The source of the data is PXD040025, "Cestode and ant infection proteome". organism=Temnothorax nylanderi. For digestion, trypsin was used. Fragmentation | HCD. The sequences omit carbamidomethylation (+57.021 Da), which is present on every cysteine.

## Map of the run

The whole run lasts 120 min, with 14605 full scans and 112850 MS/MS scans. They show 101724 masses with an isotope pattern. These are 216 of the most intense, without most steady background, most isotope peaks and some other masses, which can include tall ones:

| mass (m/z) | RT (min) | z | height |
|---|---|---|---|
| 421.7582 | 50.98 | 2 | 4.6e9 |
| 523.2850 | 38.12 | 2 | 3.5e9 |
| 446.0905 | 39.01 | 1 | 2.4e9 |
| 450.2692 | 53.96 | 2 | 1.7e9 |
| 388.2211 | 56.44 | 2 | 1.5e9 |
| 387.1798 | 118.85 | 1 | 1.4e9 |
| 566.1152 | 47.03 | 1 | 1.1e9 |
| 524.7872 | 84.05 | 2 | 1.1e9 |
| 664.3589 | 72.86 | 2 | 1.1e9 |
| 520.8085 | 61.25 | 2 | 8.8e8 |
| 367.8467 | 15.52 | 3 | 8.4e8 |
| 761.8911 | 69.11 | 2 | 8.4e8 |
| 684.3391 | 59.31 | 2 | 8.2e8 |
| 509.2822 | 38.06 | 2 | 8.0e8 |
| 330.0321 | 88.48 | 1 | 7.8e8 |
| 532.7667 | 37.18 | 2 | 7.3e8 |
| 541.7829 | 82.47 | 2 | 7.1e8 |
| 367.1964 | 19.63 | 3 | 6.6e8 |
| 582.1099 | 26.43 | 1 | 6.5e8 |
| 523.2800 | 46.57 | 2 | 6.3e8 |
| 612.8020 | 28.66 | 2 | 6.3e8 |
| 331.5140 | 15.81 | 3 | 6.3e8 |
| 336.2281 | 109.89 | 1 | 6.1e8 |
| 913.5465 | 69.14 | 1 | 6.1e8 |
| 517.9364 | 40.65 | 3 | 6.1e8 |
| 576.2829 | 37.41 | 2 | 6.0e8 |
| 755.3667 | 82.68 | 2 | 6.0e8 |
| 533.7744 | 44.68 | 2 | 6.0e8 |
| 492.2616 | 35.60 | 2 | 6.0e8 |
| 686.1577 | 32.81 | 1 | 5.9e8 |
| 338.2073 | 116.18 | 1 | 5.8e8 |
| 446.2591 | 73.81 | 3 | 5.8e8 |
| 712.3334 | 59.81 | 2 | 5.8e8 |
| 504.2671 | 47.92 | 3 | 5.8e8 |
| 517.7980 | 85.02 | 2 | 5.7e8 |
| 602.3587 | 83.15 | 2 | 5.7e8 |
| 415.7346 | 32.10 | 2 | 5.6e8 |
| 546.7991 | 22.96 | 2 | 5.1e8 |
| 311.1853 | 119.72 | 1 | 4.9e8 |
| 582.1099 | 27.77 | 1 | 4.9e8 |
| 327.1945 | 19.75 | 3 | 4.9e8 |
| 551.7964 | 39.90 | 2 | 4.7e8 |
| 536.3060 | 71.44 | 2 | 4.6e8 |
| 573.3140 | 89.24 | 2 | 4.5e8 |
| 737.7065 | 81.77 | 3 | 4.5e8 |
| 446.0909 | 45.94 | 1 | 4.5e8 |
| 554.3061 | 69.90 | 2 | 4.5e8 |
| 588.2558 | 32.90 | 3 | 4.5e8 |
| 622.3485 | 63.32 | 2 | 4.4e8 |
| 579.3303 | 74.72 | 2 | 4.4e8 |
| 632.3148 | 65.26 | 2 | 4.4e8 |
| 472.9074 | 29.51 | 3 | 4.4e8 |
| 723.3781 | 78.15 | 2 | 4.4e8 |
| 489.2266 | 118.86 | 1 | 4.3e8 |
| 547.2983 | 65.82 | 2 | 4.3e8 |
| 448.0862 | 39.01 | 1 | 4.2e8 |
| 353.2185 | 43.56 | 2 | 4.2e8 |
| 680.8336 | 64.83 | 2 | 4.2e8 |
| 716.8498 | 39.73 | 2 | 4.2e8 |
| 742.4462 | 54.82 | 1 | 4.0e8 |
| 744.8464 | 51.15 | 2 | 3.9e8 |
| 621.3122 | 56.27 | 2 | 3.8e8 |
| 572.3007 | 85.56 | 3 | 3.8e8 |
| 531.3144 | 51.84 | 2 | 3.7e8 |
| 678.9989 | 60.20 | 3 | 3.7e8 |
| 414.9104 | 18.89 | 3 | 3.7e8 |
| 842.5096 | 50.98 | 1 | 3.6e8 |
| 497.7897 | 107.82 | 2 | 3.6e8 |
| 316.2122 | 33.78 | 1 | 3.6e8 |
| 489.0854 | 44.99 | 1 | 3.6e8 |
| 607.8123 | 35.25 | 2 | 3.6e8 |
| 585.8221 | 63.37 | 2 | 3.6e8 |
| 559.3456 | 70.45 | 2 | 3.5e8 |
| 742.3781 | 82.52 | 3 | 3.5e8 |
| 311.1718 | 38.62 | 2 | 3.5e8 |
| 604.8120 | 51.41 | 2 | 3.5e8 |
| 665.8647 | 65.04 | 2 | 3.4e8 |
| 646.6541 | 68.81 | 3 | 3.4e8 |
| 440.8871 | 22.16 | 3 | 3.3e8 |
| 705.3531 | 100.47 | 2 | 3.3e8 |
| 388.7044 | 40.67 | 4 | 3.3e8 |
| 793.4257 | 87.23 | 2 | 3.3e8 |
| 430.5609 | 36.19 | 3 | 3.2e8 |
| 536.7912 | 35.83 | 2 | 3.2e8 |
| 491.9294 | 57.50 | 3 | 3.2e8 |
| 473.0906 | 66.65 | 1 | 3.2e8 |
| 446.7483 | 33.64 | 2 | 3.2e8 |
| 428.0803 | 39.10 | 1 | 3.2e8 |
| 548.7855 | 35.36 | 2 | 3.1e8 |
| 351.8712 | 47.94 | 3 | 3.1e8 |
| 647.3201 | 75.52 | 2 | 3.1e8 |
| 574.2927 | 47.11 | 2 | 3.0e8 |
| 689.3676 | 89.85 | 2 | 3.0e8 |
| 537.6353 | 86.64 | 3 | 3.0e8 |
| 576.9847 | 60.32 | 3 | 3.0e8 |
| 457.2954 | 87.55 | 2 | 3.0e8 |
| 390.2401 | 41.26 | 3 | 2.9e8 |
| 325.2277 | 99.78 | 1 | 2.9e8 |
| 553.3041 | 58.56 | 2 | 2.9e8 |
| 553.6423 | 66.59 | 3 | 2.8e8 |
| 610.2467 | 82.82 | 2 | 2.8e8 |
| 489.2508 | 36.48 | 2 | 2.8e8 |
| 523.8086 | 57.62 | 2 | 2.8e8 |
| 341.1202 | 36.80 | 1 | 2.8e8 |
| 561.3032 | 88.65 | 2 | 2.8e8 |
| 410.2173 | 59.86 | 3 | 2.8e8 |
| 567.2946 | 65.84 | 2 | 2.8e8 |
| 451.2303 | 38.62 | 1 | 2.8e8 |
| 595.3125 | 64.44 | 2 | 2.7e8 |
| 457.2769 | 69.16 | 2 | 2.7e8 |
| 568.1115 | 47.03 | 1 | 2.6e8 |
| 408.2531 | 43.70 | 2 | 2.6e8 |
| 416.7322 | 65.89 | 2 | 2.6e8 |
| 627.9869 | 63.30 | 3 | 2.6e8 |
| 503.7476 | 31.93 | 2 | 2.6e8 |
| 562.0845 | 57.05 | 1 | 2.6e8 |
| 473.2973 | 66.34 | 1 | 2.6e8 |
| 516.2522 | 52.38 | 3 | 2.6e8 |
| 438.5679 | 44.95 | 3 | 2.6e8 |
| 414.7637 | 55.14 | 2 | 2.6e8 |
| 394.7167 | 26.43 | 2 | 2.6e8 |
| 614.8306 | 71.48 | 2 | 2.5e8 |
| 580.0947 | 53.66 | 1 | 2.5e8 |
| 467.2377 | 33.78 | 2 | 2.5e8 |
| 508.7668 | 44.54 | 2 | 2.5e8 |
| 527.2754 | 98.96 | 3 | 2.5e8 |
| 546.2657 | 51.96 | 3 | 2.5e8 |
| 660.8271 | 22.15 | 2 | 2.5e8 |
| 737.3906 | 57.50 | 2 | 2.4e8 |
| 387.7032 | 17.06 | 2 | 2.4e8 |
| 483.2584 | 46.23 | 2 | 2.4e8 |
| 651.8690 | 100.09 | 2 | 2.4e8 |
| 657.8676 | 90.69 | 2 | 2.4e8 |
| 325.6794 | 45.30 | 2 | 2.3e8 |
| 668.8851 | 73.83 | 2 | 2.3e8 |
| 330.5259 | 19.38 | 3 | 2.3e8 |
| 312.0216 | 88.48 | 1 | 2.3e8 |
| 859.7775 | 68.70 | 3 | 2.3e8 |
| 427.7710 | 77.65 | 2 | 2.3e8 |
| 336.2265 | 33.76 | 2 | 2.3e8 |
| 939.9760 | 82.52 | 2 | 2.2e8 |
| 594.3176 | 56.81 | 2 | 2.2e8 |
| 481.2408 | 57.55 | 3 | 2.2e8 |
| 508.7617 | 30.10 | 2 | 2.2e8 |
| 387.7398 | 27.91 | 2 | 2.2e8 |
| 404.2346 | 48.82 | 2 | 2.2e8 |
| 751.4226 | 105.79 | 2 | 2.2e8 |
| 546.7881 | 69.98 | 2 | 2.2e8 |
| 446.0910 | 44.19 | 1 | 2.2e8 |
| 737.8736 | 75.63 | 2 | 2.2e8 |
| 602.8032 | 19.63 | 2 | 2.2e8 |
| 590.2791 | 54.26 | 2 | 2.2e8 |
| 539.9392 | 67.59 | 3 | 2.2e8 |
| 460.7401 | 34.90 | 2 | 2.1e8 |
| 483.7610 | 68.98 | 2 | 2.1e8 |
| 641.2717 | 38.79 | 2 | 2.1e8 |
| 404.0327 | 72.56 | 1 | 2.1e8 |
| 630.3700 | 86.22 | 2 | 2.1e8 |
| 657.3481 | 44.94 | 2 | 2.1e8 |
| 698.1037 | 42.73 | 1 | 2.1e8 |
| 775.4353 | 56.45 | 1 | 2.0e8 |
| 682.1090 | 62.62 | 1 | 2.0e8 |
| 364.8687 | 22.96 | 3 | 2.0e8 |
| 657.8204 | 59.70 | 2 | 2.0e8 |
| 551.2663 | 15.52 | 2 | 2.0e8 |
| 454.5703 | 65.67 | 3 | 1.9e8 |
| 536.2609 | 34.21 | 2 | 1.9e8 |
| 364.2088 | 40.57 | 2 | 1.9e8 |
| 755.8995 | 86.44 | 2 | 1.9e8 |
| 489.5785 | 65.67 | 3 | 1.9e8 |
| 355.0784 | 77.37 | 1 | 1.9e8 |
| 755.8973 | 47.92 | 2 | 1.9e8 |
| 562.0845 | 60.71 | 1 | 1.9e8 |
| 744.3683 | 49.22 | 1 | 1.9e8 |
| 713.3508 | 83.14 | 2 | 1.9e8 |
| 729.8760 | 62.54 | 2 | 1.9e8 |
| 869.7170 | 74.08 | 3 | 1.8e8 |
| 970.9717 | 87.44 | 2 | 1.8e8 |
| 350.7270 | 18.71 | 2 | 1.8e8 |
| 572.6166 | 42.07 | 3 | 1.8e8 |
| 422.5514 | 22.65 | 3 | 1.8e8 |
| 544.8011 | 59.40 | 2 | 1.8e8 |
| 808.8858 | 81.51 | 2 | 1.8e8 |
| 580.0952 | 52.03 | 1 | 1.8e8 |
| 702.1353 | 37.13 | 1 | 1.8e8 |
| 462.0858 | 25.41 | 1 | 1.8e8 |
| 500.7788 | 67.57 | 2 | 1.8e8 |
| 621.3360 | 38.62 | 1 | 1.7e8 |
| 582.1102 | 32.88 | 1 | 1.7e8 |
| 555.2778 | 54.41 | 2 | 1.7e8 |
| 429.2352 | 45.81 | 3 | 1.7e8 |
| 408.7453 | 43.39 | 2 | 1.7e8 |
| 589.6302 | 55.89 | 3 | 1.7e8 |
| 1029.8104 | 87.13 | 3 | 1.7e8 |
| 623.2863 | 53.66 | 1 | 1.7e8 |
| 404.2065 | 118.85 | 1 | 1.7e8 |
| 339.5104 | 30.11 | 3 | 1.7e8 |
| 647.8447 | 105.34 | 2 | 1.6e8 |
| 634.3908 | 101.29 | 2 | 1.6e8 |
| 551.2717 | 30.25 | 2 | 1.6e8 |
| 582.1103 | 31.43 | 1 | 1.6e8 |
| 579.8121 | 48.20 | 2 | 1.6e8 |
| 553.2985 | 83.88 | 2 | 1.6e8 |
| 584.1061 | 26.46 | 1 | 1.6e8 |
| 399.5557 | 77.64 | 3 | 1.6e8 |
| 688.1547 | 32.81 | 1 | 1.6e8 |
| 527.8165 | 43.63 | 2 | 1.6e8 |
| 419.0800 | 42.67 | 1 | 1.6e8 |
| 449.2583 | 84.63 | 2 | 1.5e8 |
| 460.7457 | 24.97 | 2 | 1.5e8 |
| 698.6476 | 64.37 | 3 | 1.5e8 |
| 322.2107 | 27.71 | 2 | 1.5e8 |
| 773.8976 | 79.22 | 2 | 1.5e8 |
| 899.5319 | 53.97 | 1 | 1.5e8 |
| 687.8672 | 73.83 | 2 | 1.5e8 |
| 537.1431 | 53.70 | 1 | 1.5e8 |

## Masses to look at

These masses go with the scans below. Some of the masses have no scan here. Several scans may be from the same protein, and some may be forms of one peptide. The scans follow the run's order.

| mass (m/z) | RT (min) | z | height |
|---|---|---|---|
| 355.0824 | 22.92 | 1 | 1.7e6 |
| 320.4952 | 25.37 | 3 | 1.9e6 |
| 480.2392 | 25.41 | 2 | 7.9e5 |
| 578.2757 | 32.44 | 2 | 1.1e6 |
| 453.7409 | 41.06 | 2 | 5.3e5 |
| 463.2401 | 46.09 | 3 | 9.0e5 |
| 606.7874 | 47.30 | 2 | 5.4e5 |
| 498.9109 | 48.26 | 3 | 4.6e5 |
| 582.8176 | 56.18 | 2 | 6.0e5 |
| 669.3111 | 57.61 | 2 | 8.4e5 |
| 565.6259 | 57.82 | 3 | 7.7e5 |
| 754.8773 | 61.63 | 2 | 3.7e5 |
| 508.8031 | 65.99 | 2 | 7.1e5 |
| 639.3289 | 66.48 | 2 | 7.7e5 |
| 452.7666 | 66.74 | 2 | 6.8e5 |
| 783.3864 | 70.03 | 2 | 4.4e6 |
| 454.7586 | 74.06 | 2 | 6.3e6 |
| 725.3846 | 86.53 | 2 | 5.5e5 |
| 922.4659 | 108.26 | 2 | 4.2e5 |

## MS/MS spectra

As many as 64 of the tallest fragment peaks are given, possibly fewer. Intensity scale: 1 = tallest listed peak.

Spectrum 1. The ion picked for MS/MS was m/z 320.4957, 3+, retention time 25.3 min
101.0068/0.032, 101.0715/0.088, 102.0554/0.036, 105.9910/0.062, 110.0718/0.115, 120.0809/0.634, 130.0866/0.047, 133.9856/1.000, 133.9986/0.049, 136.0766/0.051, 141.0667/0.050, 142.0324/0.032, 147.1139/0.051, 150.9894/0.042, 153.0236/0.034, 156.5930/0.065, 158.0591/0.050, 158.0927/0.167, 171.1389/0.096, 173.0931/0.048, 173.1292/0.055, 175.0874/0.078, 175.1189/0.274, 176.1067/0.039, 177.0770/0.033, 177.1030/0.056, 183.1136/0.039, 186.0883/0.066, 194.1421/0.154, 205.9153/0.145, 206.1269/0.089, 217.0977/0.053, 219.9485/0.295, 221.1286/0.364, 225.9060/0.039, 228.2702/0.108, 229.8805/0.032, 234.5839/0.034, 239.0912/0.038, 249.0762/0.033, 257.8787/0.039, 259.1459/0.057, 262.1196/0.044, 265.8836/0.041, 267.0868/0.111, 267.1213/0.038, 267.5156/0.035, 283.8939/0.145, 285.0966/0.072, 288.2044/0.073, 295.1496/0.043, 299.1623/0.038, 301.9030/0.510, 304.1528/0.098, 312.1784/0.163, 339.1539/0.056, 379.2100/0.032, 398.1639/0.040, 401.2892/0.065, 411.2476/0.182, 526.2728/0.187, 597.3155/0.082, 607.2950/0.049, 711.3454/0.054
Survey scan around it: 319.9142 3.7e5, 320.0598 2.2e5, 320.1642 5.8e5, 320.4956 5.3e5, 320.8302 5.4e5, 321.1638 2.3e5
Fragment matches: 175.1189 (y1 +R), 312.1784 (y2 +H), 156.5930 (y2 2+), 411.2476 (y3 +V), 206.1269 (y3 2+), 526.2728 (y4 +D), 597.3155 (y5 +A), 299.1623 (y5 2+), 711.3454 (y6 +N), 158.0927 (y1-NH3), 295.1496 (y2-NH3), 221.1286 (a2), 110.0718 (immonium H), 120.0809 (immonium F)
Peptide: TFNADVHR
Posterior probability: 99%
From: Large ribosomal subunit protein uL18 (LOC112458834, A0A6J1Q873, Temnothorax curvispinosus)

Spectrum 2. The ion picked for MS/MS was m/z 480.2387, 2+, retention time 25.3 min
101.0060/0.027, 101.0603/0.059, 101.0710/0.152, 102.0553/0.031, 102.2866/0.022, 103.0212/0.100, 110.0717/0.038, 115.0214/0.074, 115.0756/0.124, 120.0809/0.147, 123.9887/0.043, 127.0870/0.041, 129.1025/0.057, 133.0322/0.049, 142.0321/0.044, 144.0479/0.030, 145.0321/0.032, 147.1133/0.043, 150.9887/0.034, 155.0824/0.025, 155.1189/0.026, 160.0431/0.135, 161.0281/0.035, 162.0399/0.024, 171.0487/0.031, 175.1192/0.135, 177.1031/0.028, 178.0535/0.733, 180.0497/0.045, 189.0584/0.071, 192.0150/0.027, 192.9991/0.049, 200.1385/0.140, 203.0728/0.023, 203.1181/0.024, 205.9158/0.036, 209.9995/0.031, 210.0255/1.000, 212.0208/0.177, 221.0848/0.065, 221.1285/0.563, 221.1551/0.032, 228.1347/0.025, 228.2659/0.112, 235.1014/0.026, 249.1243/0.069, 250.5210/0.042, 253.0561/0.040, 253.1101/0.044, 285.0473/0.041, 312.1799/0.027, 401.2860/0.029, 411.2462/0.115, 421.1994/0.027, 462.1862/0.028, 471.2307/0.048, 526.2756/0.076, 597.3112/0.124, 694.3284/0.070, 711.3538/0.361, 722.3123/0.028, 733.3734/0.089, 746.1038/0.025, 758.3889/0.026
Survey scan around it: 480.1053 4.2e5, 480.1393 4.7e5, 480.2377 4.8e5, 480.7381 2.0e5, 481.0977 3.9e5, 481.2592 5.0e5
The same neutral mass as scan 1, in a different charge state and at about the same time. The peaks in common include scan 1's y1, y2, y3, y4, y5 and y6.
Fragment matches: 175.1192 (y1 +R), 312.1799 (y2 +H), 411.2462 (y3 +V), 526.2756 (y4 +D), 597.3112 (y5 +A), 711.3538 (y6 +N), 249.1243 (b2 +TF), 694.3284 (y6-NH3), 421.1994 (y7-NH3 2+), 221.1285 (a2), 471.2307 (precursor-H2O 2+), 110.0717 (immonium H), 120.0809 (immonium F)
Peptide: TFNADVHR
Posterior probability: 99%
From: Large ribosomal subunit protein uL18 (LOC112458834, A0A6J1Q873, Temnothorax curvispinosus)

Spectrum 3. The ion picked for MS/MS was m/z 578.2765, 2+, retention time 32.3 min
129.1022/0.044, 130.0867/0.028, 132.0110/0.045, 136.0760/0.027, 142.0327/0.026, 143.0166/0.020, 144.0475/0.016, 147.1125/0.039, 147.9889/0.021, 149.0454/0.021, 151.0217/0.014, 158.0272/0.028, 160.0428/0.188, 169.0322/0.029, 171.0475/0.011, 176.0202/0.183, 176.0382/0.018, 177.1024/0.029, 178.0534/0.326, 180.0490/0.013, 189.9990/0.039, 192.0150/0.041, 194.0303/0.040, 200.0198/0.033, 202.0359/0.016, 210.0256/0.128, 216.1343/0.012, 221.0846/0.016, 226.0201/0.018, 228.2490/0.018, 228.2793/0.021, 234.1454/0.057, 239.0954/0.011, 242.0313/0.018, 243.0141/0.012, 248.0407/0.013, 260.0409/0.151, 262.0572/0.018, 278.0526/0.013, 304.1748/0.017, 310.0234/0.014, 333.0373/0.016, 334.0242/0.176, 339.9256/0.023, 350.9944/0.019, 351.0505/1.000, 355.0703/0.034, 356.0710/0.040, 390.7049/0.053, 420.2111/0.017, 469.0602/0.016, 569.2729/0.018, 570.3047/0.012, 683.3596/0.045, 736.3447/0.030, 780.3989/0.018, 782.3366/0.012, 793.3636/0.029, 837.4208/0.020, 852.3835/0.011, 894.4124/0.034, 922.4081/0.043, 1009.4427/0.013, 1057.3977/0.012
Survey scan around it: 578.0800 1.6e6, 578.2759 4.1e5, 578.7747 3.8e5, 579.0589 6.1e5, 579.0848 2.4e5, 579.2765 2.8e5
Fragment matches: 147.1125 (y1 +K), 234.1454 (y2 +S), 420.2111 (y4 +GE), 852.3835 (y8), 304.1748 (b2 +RF), 736.3447 (b6), 793.3636 (b7 +G), 922.4081 (b8 +E), 1009.4427 (b9 +S), 129.1022 (y1-H2O), 130.0867 (y1-NH3), 216.1343 (y2-H2O), 894.4124 (a8), 569.2729 (precursor-H2O 2+), 136.0760 (immonium Y)
Peptide: RFPGYDGESK
Posterior probability: 90%
From: Large ribosomal subunit protein uL18 (LOC112458834, A0A6J1Q873, Temnothorax curvispinosus)

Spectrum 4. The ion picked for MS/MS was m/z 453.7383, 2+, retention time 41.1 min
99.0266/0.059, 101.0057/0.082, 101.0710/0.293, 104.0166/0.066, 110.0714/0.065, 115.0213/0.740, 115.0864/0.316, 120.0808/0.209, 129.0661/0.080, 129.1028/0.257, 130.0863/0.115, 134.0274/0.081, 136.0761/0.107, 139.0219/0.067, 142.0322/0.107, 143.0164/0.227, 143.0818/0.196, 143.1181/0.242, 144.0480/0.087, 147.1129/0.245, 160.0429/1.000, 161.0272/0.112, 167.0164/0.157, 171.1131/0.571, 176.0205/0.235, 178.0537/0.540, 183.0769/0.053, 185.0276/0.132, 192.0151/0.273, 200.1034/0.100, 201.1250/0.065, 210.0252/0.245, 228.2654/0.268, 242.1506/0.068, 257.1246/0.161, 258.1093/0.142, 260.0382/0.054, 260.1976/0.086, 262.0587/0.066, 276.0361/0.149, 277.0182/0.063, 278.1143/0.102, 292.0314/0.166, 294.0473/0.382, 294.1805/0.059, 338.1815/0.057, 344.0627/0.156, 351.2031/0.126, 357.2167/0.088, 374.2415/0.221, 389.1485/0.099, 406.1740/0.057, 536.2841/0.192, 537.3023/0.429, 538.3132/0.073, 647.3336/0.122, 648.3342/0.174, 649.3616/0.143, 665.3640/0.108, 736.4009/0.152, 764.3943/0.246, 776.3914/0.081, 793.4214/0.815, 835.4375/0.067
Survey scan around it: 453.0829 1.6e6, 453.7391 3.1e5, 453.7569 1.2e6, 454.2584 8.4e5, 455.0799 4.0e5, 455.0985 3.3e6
Fragment matches: 147.1129 (y1 +K), 294.1805 (y2 +F), 351.2031 (y3 +G), 536.2841 (y5 +GQ), 649.3616 (y6 +L), 764.3943 (y7 +D), 835.4375 (y8 +A), 143.0818 (b2 +AA), 258.1093 (b3 +D), 129.1028 (y1-H2O), 130.0863 (y1-NH3), 115.0864 (a2), 101.0710 (immonium Q), 120.0808 (immonium F)
Peptide: AADLGQGFK
Posterior probability: 99%
From: Hypoxia up-regulated protein 1 (DBV15_09455, A0A4S2KMK8, Temnothorax longispinosus)
Probable co-eluting peptide: LGAQYNLK, charge 2, m/z 453.76; its peaks: 171.1131 (b2), 242.1506 (b3), 260.1976 (y2), 374.2415 (y3), 537.3023 (y4), 665.3640 (y5), 736.4009 (y6), 793.4214 (y7)

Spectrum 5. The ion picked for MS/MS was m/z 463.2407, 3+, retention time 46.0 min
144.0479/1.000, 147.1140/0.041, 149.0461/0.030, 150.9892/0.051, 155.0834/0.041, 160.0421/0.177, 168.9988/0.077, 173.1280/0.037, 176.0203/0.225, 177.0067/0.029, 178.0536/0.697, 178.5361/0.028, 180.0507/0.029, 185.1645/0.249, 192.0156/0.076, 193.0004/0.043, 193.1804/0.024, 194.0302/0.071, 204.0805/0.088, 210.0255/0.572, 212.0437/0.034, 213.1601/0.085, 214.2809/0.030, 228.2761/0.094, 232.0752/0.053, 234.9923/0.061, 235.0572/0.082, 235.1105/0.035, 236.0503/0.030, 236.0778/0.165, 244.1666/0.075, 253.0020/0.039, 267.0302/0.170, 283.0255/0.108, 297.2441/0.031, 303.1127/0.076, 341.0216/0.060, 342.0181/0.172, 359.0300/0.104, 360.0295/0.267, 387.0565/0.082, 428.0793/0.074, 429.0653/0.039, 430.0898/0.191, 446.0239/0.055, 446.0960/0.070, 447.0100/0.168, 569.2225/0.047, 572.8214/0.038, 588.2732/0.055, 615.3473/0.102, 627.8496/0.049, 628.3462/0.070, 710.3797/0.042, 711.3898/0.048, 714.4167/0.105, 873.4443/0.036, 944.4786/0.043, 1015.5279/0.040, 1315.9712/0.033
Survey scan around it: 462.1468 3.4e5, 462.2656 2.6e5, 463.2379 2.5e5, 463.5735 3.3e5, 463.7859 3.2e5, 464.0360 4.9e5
Fragment matches: 147.1140 (y1 +K), 244.1666 (y2 +P), 710.3797 (y6), 873.4443 (y7 +Y), 944.4786 (y8 +A), 1015.5279 (y9 +A), 588.2732 (y10 2+ +C), 213.1601 (b2 +IV), 185.1645 (a2)
Peptide: IVCAAYSHELPK
Posterior probability: 90%
From: Large ribosomal subunit protein uL18 (LOC112458834, A0A6J1Q873, Temnothorax curvispinosus)

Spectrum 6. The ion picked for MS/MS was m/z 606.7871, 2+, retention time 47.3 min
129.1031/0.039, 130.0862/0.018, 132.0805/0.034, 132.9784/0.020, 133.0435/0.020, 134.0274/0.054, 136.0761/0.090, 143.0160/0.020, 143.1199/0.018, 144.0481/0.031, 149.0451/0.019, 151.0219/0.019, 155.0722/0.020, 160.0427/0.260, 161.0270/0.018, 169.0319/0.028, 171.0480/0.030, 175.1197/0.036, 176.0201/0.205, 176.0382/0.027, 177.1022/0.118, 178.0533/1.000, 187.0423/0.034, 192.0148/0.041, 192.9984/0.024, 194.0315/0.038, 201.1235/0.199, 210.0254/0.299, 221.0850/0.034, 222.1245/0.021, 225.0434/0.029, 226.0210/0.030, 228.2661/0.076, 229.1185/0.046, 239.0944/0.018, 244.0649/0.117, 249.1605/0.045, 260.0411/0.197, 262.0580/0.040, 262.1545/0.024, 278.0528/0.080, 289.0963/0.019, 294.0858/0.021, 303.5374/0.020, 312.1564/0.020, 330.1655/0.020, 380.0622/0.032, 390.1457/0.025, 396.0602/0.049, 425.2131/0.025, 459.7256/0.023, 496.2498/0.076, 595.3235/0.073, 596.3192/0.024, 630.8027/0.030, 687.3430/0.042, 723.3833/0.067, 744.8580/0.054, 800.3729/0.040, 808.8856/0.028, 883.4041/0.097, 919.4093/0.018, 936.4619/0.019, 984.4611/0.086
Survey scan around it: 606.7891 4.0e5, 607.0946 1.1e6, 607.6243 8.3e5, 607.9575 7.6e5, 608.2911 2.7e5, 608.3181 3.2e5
Fragment matches: 175.1197 (y1 +R), 262.1545 (y2 +S), 425.2131 (y3 +Y), 496.2498 (y4 +A), 595.3235 (y5 +V), 723.3833 (y6 +Q), 883.4041 (y7 +C), 984.4611 (y8 +T), 229.1185 (b2 +DI), 330.1655 (b3 +T), 312.1564 (b3-H2O), 201.1235 (a2), 133.0435 (immonium C(cam)), 136.0761 (immonium Y)
Peptide: DITCQVAYSR
Posterior probability: 99%
From: Large ribosomal subunit protein uL18 (LOC112458834, A0A6J1Q873, Temnothorax curvispinosus)

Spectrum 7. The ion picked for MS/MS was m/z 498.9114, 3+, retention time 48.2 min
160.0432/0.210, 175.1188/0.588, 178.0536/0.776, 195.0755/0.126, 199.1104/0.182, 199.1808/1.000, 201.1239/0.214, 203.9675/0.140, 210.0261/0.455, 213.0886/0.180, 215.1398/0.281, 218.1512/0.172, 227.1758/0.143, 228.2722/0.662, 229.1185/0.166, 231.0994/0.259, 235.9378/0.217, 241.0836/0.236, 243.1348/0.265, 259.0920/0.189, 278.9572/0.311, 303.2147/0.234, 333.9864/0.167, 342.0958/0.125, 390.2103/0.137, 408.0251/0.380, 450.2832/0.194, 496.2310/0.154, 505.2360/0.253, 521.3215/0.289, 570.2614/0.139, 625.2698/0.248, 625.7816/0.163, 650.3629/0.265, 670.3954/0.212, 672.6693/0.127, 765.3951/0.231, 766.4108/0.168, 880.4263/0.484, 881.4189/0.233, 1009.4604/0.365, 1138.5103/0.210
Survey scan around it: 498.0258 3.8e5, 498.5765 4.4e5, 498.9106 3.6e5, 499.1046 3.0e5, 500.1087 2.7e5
Fragment matches: 175.1188 (y1 +R), 303.2147 (y2 +K), 450.2832 (y3 +F), 521.3215 (y4 +A), 650.3629 (y5 +E), 765.3951 (y6 +D), 880.4263 (y7 +D), 1009.4604 (y8 +E), 505.2360 (y8 2+), 1138.5103 (y9 +E), 227.1758 (b2 +LL), 496.2310 (y8-H2O 2+), 625.2698 (y10-H2O 2+), 199.1808 (a2), 215.1398 (LE-CO internal), 231.0994 (EE-CO internal), 241.0836 (EE-H2O internal), 243.1348 (LE internal), 259.0920 (EE internal)
Peptide: LLEEEDDEAFKR isolated at M+1
Posterior probability: 99%
From: Large ribosomal subunit protein uL18 (LOC112458834, A0A6J1Q873, Temnothorax curvispinosus)

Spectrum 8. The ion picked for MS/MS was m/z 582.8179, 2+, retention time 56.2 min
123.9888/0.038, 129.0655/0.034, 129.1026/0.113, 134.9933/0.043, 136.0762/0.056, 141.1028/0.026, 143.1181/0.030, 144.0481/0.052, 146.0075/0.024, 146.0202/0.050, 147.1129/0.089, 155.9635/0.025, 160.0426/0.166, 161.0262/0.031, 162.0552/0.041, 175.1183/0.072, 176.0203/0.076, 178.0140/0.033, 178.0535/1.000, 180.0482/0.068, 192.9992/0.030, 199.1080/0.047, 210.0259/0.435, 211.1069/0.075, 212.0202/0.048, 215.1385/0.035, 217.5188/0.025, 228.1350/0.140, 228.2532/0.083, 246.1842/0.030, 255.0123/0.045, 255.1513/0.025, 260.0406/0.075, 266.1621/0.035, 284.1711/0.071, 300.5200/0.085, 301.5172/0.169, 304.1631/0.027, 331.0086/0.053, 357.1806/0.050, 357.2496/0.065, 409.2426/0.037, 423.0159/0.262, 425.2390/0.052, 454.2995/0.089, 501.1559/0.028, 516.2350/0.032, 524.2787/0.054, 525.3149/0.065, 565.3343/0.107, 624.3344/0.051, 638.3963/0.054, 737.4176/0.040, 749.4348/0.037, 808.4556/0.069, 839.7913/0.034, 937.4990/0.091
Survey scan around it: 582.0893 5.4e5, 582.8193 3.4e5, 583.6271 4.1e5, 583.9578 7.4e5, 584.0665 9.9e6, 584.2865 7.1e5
Fragment matches: 147.1129 (y1 +K), 246.1842 (y2 +V), 409.2426 (y3 +Y), 624.3344 (y5 +SQ), 737.4176 (y6 +L), 808.4556 (y7 +A), 937.4990 (y8 +E), 228.1350 (b2 +VQ), 357.1806 (b3 +E), 129.1026 (y1-H2O), 304.1631 (y5-NH3 2+), 211.1069 (b2-NH3), 524.2787 (b5-NH3), 136.0762 (immonium Y)
Peptide: VQEALSQYVK
Posterior probability: 99%
From: Hypoxia up-regulated protein 1 (DBV15_09455, A0A4S2KMK8, Temnothorax longispinosus)

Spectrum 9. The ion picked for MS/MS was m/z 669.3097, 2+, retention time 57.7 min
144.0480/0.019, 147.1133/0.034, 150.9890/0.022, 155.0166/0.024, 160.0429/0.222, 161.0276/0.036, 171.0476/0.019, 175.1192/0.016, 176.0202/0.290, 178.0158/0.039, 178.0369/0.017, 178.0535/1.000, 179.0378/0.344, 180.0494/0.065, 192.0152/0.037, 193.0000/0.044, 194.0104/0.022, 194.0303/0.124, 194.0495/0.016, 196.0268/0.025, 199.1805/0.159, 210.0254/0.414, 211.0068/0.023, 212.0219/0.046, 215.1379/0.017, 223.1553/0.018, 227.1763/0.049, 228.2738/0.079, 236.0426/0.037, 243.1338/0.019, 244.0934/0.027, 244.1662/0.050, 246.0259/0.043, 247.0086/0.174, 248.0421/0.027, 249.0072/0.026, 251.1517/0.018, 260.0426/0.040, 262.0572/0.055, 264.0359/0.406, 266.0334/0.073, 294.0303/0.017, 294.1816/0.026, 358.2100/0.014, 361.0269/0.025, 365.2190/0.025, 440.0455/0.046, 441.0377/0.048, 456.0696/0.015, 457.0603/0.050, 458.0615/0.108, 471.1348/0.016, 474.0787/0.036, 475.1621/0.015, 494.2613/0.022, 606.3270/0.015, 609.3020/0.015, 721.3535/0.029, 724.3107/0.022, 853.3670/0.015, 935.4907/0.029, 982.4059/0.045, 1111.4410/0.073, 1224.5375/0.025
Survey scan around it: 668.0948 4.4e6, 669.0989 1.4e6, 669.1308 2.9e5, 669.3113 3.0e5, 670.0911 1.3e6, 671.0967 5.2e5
Fragment matches: 147.1133 (y1 +K), 294.1816 (y2 +F), 365.2190 (y3 +A), 494.2613 (y4 +E), 724.3107 (y6 +DD), 853.3670 (y7 +E), 982.4059 (y8 +E), 1111.4410 (y9 +E), 1224.5375 (y10 +L), 227.1763 (b2 +LL), 199.1805 (a2)
Peptide: LLEEEDDEAFK
Posterior probability: 90%
From: Large ribosomal subunit protein uL18 (LOC112458834, A0A6J1Q873, Temnothorax curvispinosus)

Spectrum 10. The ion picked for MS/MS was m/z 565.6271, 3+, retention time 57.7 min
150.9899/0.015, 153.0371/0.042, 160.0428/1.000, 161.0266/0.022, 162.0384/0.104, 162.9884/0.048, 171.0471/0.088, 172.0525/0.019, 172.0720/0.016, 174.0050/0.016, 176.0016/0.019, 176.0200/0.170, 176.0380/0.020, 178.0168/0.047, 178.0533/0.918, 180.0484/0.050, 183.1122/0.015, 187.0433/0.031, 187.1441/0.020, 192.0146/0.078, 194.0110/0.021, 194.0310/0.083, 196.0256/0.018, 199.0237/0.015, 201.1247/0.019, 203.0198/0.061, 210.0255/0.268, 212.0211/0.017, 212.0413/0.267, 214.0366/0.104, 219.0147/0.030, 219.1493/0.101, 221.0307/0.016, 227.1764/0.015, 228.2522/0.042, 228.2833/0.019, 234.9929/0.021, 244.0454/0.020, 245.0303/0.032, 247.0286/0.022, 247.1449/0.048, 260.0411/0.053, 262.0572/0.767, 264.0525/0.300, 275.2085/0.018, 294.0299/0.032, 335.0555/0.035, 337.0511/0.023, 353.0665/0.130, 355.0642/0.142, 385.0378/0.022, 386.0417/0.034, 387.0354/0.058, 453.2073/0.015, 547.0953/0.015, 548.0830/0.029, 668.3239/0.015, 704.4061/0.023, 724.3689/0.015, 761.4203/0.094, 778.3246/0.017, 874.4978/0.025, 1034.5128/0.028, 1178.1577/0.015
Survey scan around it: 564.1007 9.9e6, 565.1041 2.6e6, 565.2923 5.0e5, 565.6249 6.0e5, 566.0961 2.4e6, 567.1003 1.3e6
Fragment matches: 275.2085 (y2 +KK), 704.4061 (y7), 761.4203 (y8 +G), 874.4978 (y9 +L), 1034.5128 (y10 +C), 724.3689 (y14 2+), 247.1449 (b2 +VF), 219.1493 (a2)
Peptide: VFLNGECLGGGTDVKK isolated at M+1
Posterior probability: 70%
From: Glutaredoxin-2, mitochondrial (LOC112462745, A0A6J1QPP9, Temnothorax curvispinosus), if the peptide is right

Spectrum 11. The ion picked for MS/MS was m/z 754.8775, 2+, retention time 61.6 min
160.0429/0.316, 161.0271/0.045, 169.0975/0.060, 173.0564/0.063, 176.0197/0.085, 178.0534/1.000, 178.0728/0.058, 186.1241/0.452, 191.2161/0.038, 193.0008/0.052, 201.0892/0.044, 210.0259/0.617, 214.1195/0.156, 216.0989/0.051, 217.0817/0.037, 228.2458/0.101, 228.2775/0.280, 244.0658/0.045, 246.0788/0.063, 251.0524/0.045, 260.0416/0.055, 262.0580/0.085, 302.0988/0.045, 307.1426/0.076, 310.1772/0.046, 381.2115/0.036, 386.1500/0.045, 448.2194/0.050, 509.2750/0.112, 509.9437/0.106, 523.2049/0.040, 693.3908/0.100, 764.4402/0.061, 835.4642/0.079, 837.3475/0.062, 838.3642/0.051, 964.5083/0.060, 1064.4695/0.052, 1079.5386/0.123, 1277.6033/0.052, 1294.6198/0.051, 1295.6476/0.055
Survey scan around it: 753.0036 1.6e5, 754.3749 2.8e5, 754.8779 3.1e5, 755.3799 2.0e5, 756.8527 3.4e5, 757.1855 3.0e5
Fragment matches: 310.1772 (y2 +YK), 381.2115 (y3 +A), 509.2750 (y5 +GA), 693.3908 (y7 +AL), 764.4402 (y8 +A), 835.4642 (y9 +A), 964.5083 (y10 +E), 1079.5386 (y11 +D), 1294.6198 (y13 +NT), 214.1195 (b2 +NV), 1277.6033 (y13-NH3), 186.1241 (a2)
Peptide: NVNTDEAAALGAAYK isolated at M+1
Posterior probability: 99%
From: Hypoxia up-regulated protein 1 (DBV15_09455, A0A4S2KMK8, Temnothorax longispinosus)

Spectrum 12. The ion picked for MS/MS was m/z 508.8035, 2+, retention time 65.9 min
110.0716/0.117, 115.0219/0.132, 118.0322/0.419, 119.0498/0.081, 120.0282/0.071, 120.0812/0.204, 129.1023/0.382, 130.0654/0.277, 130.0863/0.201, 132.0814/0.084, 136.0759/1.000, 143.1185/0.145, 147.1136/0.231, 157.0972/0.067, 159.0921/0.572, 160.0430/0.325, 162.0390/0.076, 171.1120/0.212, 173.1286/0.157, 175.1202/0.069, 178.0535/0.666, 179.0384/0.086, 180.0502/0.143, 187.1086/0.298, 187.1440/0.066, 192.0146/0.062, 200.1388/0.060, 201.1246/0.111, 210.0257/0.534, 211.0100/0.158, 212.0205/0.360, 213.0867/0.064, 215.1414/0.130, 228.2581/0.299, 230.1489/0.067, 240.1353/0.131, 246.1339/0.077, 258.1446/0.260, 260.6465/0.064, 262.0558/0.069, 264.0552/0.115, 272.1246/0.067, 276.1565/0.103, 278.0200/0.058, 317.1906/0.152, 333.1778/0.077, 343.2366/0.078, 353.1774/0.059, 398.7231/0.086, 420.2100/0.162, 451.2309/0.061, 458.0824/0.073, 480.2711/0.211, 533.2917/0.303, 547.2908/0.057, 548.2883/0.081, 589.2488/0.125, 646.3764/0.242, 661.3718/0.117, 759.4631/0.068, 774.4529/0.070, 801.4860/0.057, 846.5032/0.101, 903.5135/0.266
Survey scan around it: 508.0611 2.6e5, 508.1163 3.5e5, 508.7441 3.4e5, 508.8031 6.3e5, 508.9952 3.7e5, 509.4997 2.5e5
Fragment matches: 147.1136 (y1 +K), 276.1565 (y2 +E), 333.1778 (y3 +G), 420.2100 (y4 +S), 533.2917 (y5 +L), 646.3764 (y6 +I), 759.4631 (y7 +L), 846.5032 (y8 +S), 903.5135 (y9 +G), 171.1120 (b2 +LG), 258.1446 (b3 +S), 129.1023 (y1-H2O), 130.0863 (y1-NH3), 240.1353 (b3-H2O), 143.1185 (a2), 230.1489 (a3)
Peptide: LGSLILSGEK
Posterior probability: 99%
From: Hypoxia up-regulated protein 1 (DBV15_09455, A0A4S2KMK8, Temnothorax longispinosus)

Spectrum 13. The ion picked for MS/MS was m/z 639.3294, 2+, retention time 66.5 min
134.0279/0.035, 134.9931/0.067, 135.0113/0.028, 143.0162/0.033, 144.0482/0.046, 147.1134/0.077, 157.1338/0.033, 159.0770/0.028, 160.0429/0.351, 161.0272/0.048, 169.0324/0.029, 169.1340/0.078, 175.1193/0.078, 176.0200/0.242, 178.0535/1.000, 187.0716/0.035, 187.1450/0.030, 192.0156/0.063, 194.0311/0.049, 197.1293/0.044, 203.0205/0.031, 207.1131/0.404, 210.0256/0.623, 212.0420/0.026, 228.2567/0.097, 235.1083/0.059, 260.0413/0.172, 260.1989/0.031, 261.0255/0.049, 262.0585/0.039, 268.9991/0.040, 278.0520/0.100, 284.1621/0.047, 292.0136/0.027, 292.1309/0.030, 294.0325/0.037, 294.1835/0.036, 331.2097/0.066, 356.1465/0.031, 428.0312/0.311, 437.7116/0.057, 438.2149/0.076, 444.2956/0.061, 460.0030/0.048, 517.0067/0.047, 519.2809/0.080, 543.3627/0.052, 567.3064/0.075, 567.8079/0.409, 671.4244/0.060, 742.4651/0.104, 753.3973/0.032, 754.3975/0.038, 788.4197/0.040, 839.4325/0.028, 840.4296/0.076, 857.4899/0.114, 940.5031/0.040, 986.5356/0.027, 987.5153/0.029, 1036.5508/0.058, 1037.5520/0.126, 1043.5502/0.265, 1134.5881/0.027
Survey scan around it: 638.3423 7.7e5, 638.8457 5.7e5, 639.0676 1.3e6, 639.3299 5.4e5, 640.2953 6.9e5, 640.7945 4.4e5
Fragment matches: 175.1193 (y1 +R), 331.2097 (y3 +GV), 444.2956 (y4 +I), 543.3627 (y5 +V), 671.4244 (y6 +Q), 742.4651 (y7 +A), 857.4899 (y8 +D), 986.5356 (y9 +E), 1043.5502 (y10 +G), 235.1083 (b2 +SF), 292.1309 (b3 +G), 207.1131 (a2)
Peptide: SFGEDAQVIGVR
Posterior probability: 99%
From: Hypoxia up-regulated protein 1 (DBV15_09455, A0A4S2KMK8, Temnothorax longispinosus)

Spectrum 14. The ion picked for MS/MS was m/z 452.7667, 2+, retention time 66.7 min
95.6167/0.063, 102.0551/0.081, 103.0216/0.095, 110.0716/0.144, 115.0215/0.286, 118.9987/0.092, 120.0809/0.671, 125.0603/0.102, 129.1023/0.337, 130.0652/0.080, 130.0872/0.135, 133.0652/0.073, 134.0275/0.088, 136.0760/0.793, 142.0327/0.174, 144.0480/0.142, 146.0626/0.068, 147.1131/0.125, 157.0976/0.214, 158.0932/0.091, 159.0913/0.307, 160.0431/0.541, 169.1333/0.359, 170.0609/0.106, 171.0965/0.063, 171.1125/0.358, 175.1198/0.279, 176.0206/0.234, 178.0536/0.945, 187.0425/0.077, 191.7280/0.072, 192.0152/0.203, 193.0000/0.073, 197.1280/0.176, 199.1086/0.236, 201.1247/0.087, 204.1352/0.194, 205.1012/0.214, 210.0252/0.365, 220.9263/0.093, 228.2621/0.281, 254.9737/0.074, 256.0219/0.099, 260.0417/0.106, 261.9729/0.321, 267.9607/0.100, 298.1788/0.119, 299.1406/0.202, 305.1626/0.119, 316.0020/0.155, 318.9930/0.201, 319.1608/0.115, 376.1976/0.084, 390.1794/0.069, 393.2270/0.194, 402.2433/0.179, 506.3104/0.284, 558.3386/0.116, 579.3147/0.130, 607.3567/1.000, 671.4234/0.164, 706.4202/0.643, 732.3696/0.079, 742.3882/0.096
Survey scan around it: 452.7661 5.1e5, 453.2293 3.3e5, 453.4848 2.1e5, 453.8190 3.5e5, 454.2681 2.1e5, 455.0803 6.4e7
Fragment matches: 175.1198 (y1 +R), 393.2270 (y3 +AF), 506.3104 (y4 +I), 607.3567 (y5 +T), 706.4202 (y6 +V), 402.2433 (y7 2+ +P), 199.1086 (b2 +TP), 298.1788 (b3 +V), 158.0932 (y1-NH3), 305.1626 (y2-NH3), 376.1976 (y3-NH3), 171.1125 (a2), 120.0809 (immonium F)
Peptide: TPVTIAFR
Posterior probability: 99%
From: Hypoxia up-regulated protein 1 (DBV15_09455, A0A4S2KMK8, Temnothorax longispinosus)

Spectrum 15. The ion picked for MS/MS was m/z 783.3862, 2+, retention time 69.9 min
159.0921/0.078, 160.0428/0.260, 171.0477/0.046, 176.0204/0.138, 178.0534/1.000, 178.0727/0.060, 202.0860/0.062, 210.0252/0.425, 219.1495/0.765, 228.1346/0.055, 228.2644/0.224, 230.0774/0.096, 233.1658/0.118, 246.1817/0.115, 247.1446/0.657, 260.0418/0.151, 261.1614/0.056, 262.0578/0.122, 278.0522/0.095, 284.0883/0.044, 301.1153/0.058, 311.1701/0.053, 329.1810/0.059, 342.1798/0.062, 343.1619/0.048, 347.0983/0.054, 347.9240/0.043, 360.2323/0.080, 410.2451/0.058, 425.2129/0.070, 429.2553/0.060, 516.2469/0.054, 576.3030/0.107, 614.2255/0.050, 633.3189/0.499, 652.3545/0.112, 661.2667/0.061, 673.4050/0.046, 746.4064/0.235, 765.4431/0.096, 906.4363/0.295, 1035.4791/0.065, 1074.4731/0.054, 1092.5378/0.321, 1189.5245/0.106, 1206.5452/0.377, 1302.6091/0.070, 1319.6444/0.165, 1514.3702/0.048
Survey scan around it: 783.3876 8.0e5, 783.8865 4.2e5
Fragment matches: 246.1817 (y2 +VK), 576.3030 (y6), 633.3189 (y7 +G), 746.4064 (y8 +L), 906.4363 (y9 +C), 1035.4791 (y10 +E), 1206.5452 (y12 +NG), 247.1446 (b2 +VF), 360.2323 (b3 +L), 1189.5245 (y12-NH3), 1302.6091 (y13-NH3), 219.1495 (a2), 228.1346 (LN internal), 233.1658 (FL-CO internal), 261.1614 (FL internal), 301.1153 (NGE internal)
Peptide: VFLNGECLGGGTDVK
Posterior probability: 99%
From: Glutaredoxin-2, mitochondrial (LOC112462745, A0A6J1QPP9, Temnothorax curvispinosus)

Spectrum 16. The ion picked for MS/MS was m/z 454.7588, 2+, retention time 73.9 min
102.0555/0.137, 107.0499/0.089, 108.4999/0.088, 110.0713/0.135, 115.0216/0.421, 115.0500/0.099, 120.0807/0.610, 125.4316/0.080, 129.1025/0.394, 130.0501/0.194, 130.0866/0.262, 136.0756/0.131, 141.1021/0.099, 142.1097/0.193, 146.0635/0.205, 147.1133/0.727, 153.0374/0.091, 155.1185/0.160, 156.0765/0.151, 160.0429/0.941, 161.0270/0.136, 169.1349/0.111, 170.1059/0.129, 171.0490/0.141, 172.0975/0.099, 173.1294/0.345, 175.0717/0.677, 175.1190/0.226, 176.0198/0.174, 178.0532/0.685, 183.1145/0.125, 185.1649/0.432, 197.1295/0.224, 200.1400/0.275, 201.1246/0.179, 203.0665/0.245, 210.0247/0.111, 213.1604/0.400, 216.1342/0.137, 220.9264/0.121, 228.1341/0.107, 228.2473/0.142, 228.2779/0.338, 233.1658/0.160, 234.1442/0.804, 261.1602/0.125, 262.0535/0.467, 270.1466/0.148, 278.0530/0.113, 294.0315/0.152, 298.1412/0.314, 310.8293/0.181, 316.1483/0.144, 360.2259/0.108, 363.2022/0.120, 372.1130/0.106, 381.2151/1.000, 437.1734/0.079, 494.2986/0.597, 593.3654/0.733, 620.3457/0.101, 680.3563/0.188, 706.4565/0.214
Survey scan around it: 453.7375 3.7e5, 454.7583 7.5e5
Fragment matches: 147.1133 (y1 +K), 234.1442 (y2 +S), 381.2151 (y3 +F), 494.2986 (y4 +I), 593.3654 (y5 +V), 706.4565 (y6 +I), 203.0665 (b2 +DS), 316.1483 (b3 +I), 129.1025 (y1-H2O), 130.0866 (y1-NH3), 216.1342 (y2-H2O), 363.2022 (y3-H2O), 298.1412 (b3-H2O), 175.0717 (a2), 360.2259 (VIF internal), 120.0807 (immonium F)
Peptide: DSIVIFSK
Posterior probability: 99%
From: Glutaredoxin-2, mitochondrial (LOC112462745, A0A6J1QPP9, Temnothorax curvispinosus)

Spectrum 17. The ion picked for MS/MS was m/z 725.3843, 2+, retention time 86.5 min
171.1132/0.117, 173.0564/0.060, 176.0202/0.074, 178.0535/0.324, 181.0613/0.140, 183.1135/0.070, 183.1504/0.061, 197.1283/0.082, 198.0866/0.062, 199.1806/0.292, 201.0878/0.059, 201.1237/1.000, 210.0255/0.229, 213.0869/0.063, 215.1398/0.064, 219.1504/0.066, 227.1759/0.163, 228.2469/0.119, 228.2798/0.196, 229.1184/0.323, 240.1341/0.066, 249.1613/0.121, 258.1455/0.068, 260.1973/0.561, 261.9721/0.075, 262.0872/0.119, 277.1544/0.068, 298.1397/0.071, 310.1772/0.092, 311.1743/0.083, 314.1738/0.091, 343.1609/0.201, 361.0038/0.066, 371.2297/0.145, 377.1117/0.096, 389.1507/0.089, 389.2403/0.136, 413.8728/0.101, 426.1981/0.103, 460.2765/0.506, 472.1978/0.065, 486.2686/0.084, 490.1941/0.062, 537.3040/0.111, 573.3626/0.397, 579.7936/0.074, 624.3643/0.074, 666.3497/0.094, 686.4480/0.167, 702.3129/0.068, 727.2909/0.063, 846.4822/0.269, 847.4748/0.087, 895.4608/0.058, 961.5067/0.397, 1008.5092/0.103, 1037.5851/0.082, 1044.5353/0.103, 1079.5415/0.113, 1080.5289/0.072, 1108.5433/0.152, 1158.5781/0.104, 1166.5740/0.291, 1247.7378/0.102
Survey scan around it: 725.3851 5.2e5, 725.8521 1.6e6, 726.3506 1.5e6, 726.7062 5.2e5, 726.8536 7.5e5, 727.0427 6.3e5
Fragment matches: 310.1772 (y2 +YK), 537.3040 (y4 +NI), 666.3497 (y5 +E), 1008.5092 (y8 +NDI), 1079.5415 (y9 +A), 1166.5740 (y10 +S), 171.1132 (b2 +LG), 371.2297 (b4 +IS), 895.4608 (b9-H2O)
Peptide: LGISANDIENIYK
Posterior probability: 90%
From: Large ribosomal subunit protein uL18 (LOC112458834, A0A6J1Q873, Temnothorax curvispinosus)
Probable co-eluting peptide: DLNM[+15.9949]DCIIAEIK, charge 2, m/z 725.85; its peaks: 229.1184 (b2), 260.1973 (y2), 343.1609 (b3), 389.2403 (y3), 460.2765 (y4), 573.3626 (y5), 686.4480 (y6), 846.4822 (y7), 961.5067 (y8), 1108.5433 (y9)

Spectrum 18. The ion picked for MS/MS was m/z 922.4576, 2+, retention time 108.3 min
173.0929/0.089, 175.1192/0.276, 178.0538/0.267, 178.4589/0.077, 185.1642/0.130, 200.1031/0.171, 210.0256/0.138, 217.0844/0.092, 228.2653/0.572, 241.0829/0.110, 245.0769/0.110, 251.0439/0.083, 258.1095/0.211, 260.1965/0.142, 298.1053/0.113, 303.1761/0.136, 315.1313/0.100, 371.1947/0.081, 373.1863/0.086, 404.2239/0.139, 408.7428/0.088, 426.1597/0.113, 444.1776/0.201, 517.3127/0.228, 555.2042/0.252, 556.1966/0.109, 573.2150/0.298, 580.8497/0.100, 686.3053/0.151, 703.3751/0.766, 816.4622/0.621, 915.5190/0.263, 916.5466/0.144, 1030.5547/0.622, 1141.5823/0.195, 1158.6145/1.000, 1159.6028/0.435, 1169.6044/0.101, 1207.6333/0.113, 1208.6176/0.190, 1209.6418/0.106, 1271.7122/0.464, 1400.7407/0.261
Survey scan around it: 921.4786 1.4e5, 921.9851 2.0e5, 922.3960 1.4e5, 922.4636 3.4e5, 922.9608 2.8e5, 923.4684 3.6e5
Fragment matches: 175.1192 (y1 +R), 303.1761 (y3 +GA), 404.2239 (y4 +T), 517.3127 (y5 +I), 703.3751 (y7 +GE), 816.4622 (y8 +L), 915.5190 (y9 +V), 1030.5547 (y10 +D), 1158.6145 (y11 +Q), 1271.7122 (y12 +I), 1400.7407 (y13 +E), 245.0769 (b2 +ED), 444.1776 (b4 +AQ), 573.2150 (b5 +E), 686.3053 (b6 +I), 1141.5823 (y11-NH3), 298.1053 (b3-H2O), 426.1597 (b4-H2O), 555.2042 (b5-H2O), 556.1966 (b5-NH3), 217.0844 (a2), 200.1031 (AQ internal), 258.1095 (QE internal), 315.1313 (DAQ internal), 371.1947 (QEI internal)
Peptide: EDAQEIQDVLGEITGAR
Posterior probability: 99%
From: Glutaredoxin-2, mitochondrial (LOC112462745, A0A6J1QPP9, Temnothorax curvispinosus)

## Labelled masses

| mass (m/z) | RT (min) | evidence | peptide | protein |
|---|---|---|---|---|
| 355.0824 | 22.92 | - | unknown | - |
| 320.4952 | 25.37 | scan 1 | TFNADVHR | Large ribosomal subunit protein uL18 (A0A6J1Q873) |
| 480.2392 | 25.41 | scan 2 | TFNADVHR | Large ribosomal subunit protein uL18 (A0A6J1Q873) |
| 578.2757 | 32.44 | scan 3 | RFPGYDGESK | Large ribosomal subunit protein uL18 (A0A6J1Q873) |
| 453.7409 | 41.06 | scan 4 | AADLGQGFK | Hypoxia up-regulated protein 1 (A0A4S2KMK8) |
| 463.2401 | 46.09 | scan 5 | IVCAAYSHELPK | Large ribosomal subunit protein uL18 (A0A6J1Q873) |
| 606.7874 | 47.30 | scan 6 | DITCQVAYSR | Large ribosomal subunit protein uL18 (A0A6J1Q873) |
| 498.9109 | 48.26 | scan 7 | LLEEEDDEAFKR isolated at M+1 | Large ribosomal subunit protein uL18 (A0A6J1Q873) |
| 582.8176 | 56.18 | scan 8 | VQEALSQYVK | Hypoxia up-regulated protein 1 (A0A4S2KMK8) |
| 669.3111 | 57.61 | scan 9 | LLEEEDDEAFK | Large ribosomal subunit protein uL18 (A0A6J1Q873) |
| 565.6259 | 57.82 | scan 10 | VFLNGECLGGGTDVKK isolated at M+1 (uncertain) | Glutaredoxin-2, mitochondrial (A0A6J1QPP9), if the peptide is right |
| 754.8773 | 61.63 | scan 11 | NVNTDEAAALGAAYK isolated at M+1 | Hypoxia up-regulated protein 1 (A0A4S2KMK8) |
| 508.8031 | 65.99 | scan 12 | LGSLILSGEK | Hypoxia up-regulated protein 1 (A0A4S2KMK8) |
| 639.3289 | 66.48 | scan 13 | SFGEDAQVIGVR | Hypoxia up-regulated protein 1 (A0A4S2KMK8) |
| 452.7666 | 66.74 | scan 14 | TPVTIAFR | Hypoxia up-regulated protein 1 (A0A4S2KMK8) |
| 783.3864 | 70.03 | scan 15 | VFLNGECLGGGTDVK | Glutaredoxin-2, mitochondrial (A0A6J1QPP9) |
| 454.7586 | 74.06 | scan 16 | DSIVIFSK | Glutaredoxin-2, mitochondrial (A0A6J1QPP9) |
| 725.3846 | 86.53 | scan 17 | LGISANDIENIYK | Large ribosomal subunit protein uL18 (A0A6J1Q873) |
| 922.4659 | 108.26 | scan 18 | EDAQEIQDVLGEITGAR | Glutaredoxin-2, mitochondrial (A0A6J1QPP9) |

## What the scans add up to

- Scans 1, 2, 3, 5, 6, 7, 9 and 17: 7 peptides of Large ribosomal subunit protein uL18 (LOC112458834, A0A6J1Q873, Temnothorax curvispinosus). These scans cover residues 59-68, 74-85, 179-196, 210-221 and 229-241 of its 297 residues.
- Scans 4, 8, 11, 12, 13 and 14: 6 peptides of Hypoxia up-regulated protein 1 (DBV15_09455, A0A4S2KMK8, Temnothorax longispinosus). These scans cover residues 1746-1753, 1758-1769, 2058-2067, 2073-2096 and 2315-2324 of its 2602 residues.
- Scans 15, 16 and 18: 3 peptides of Glutaredoxin-2, mitochondrial (LOC112462745, A0A6J1QPP9, Temnothorax curvispinosus). These scans cover residues 26-33, 62-78 and 83-97 of its 109 residues. Scan 10 may belong here too.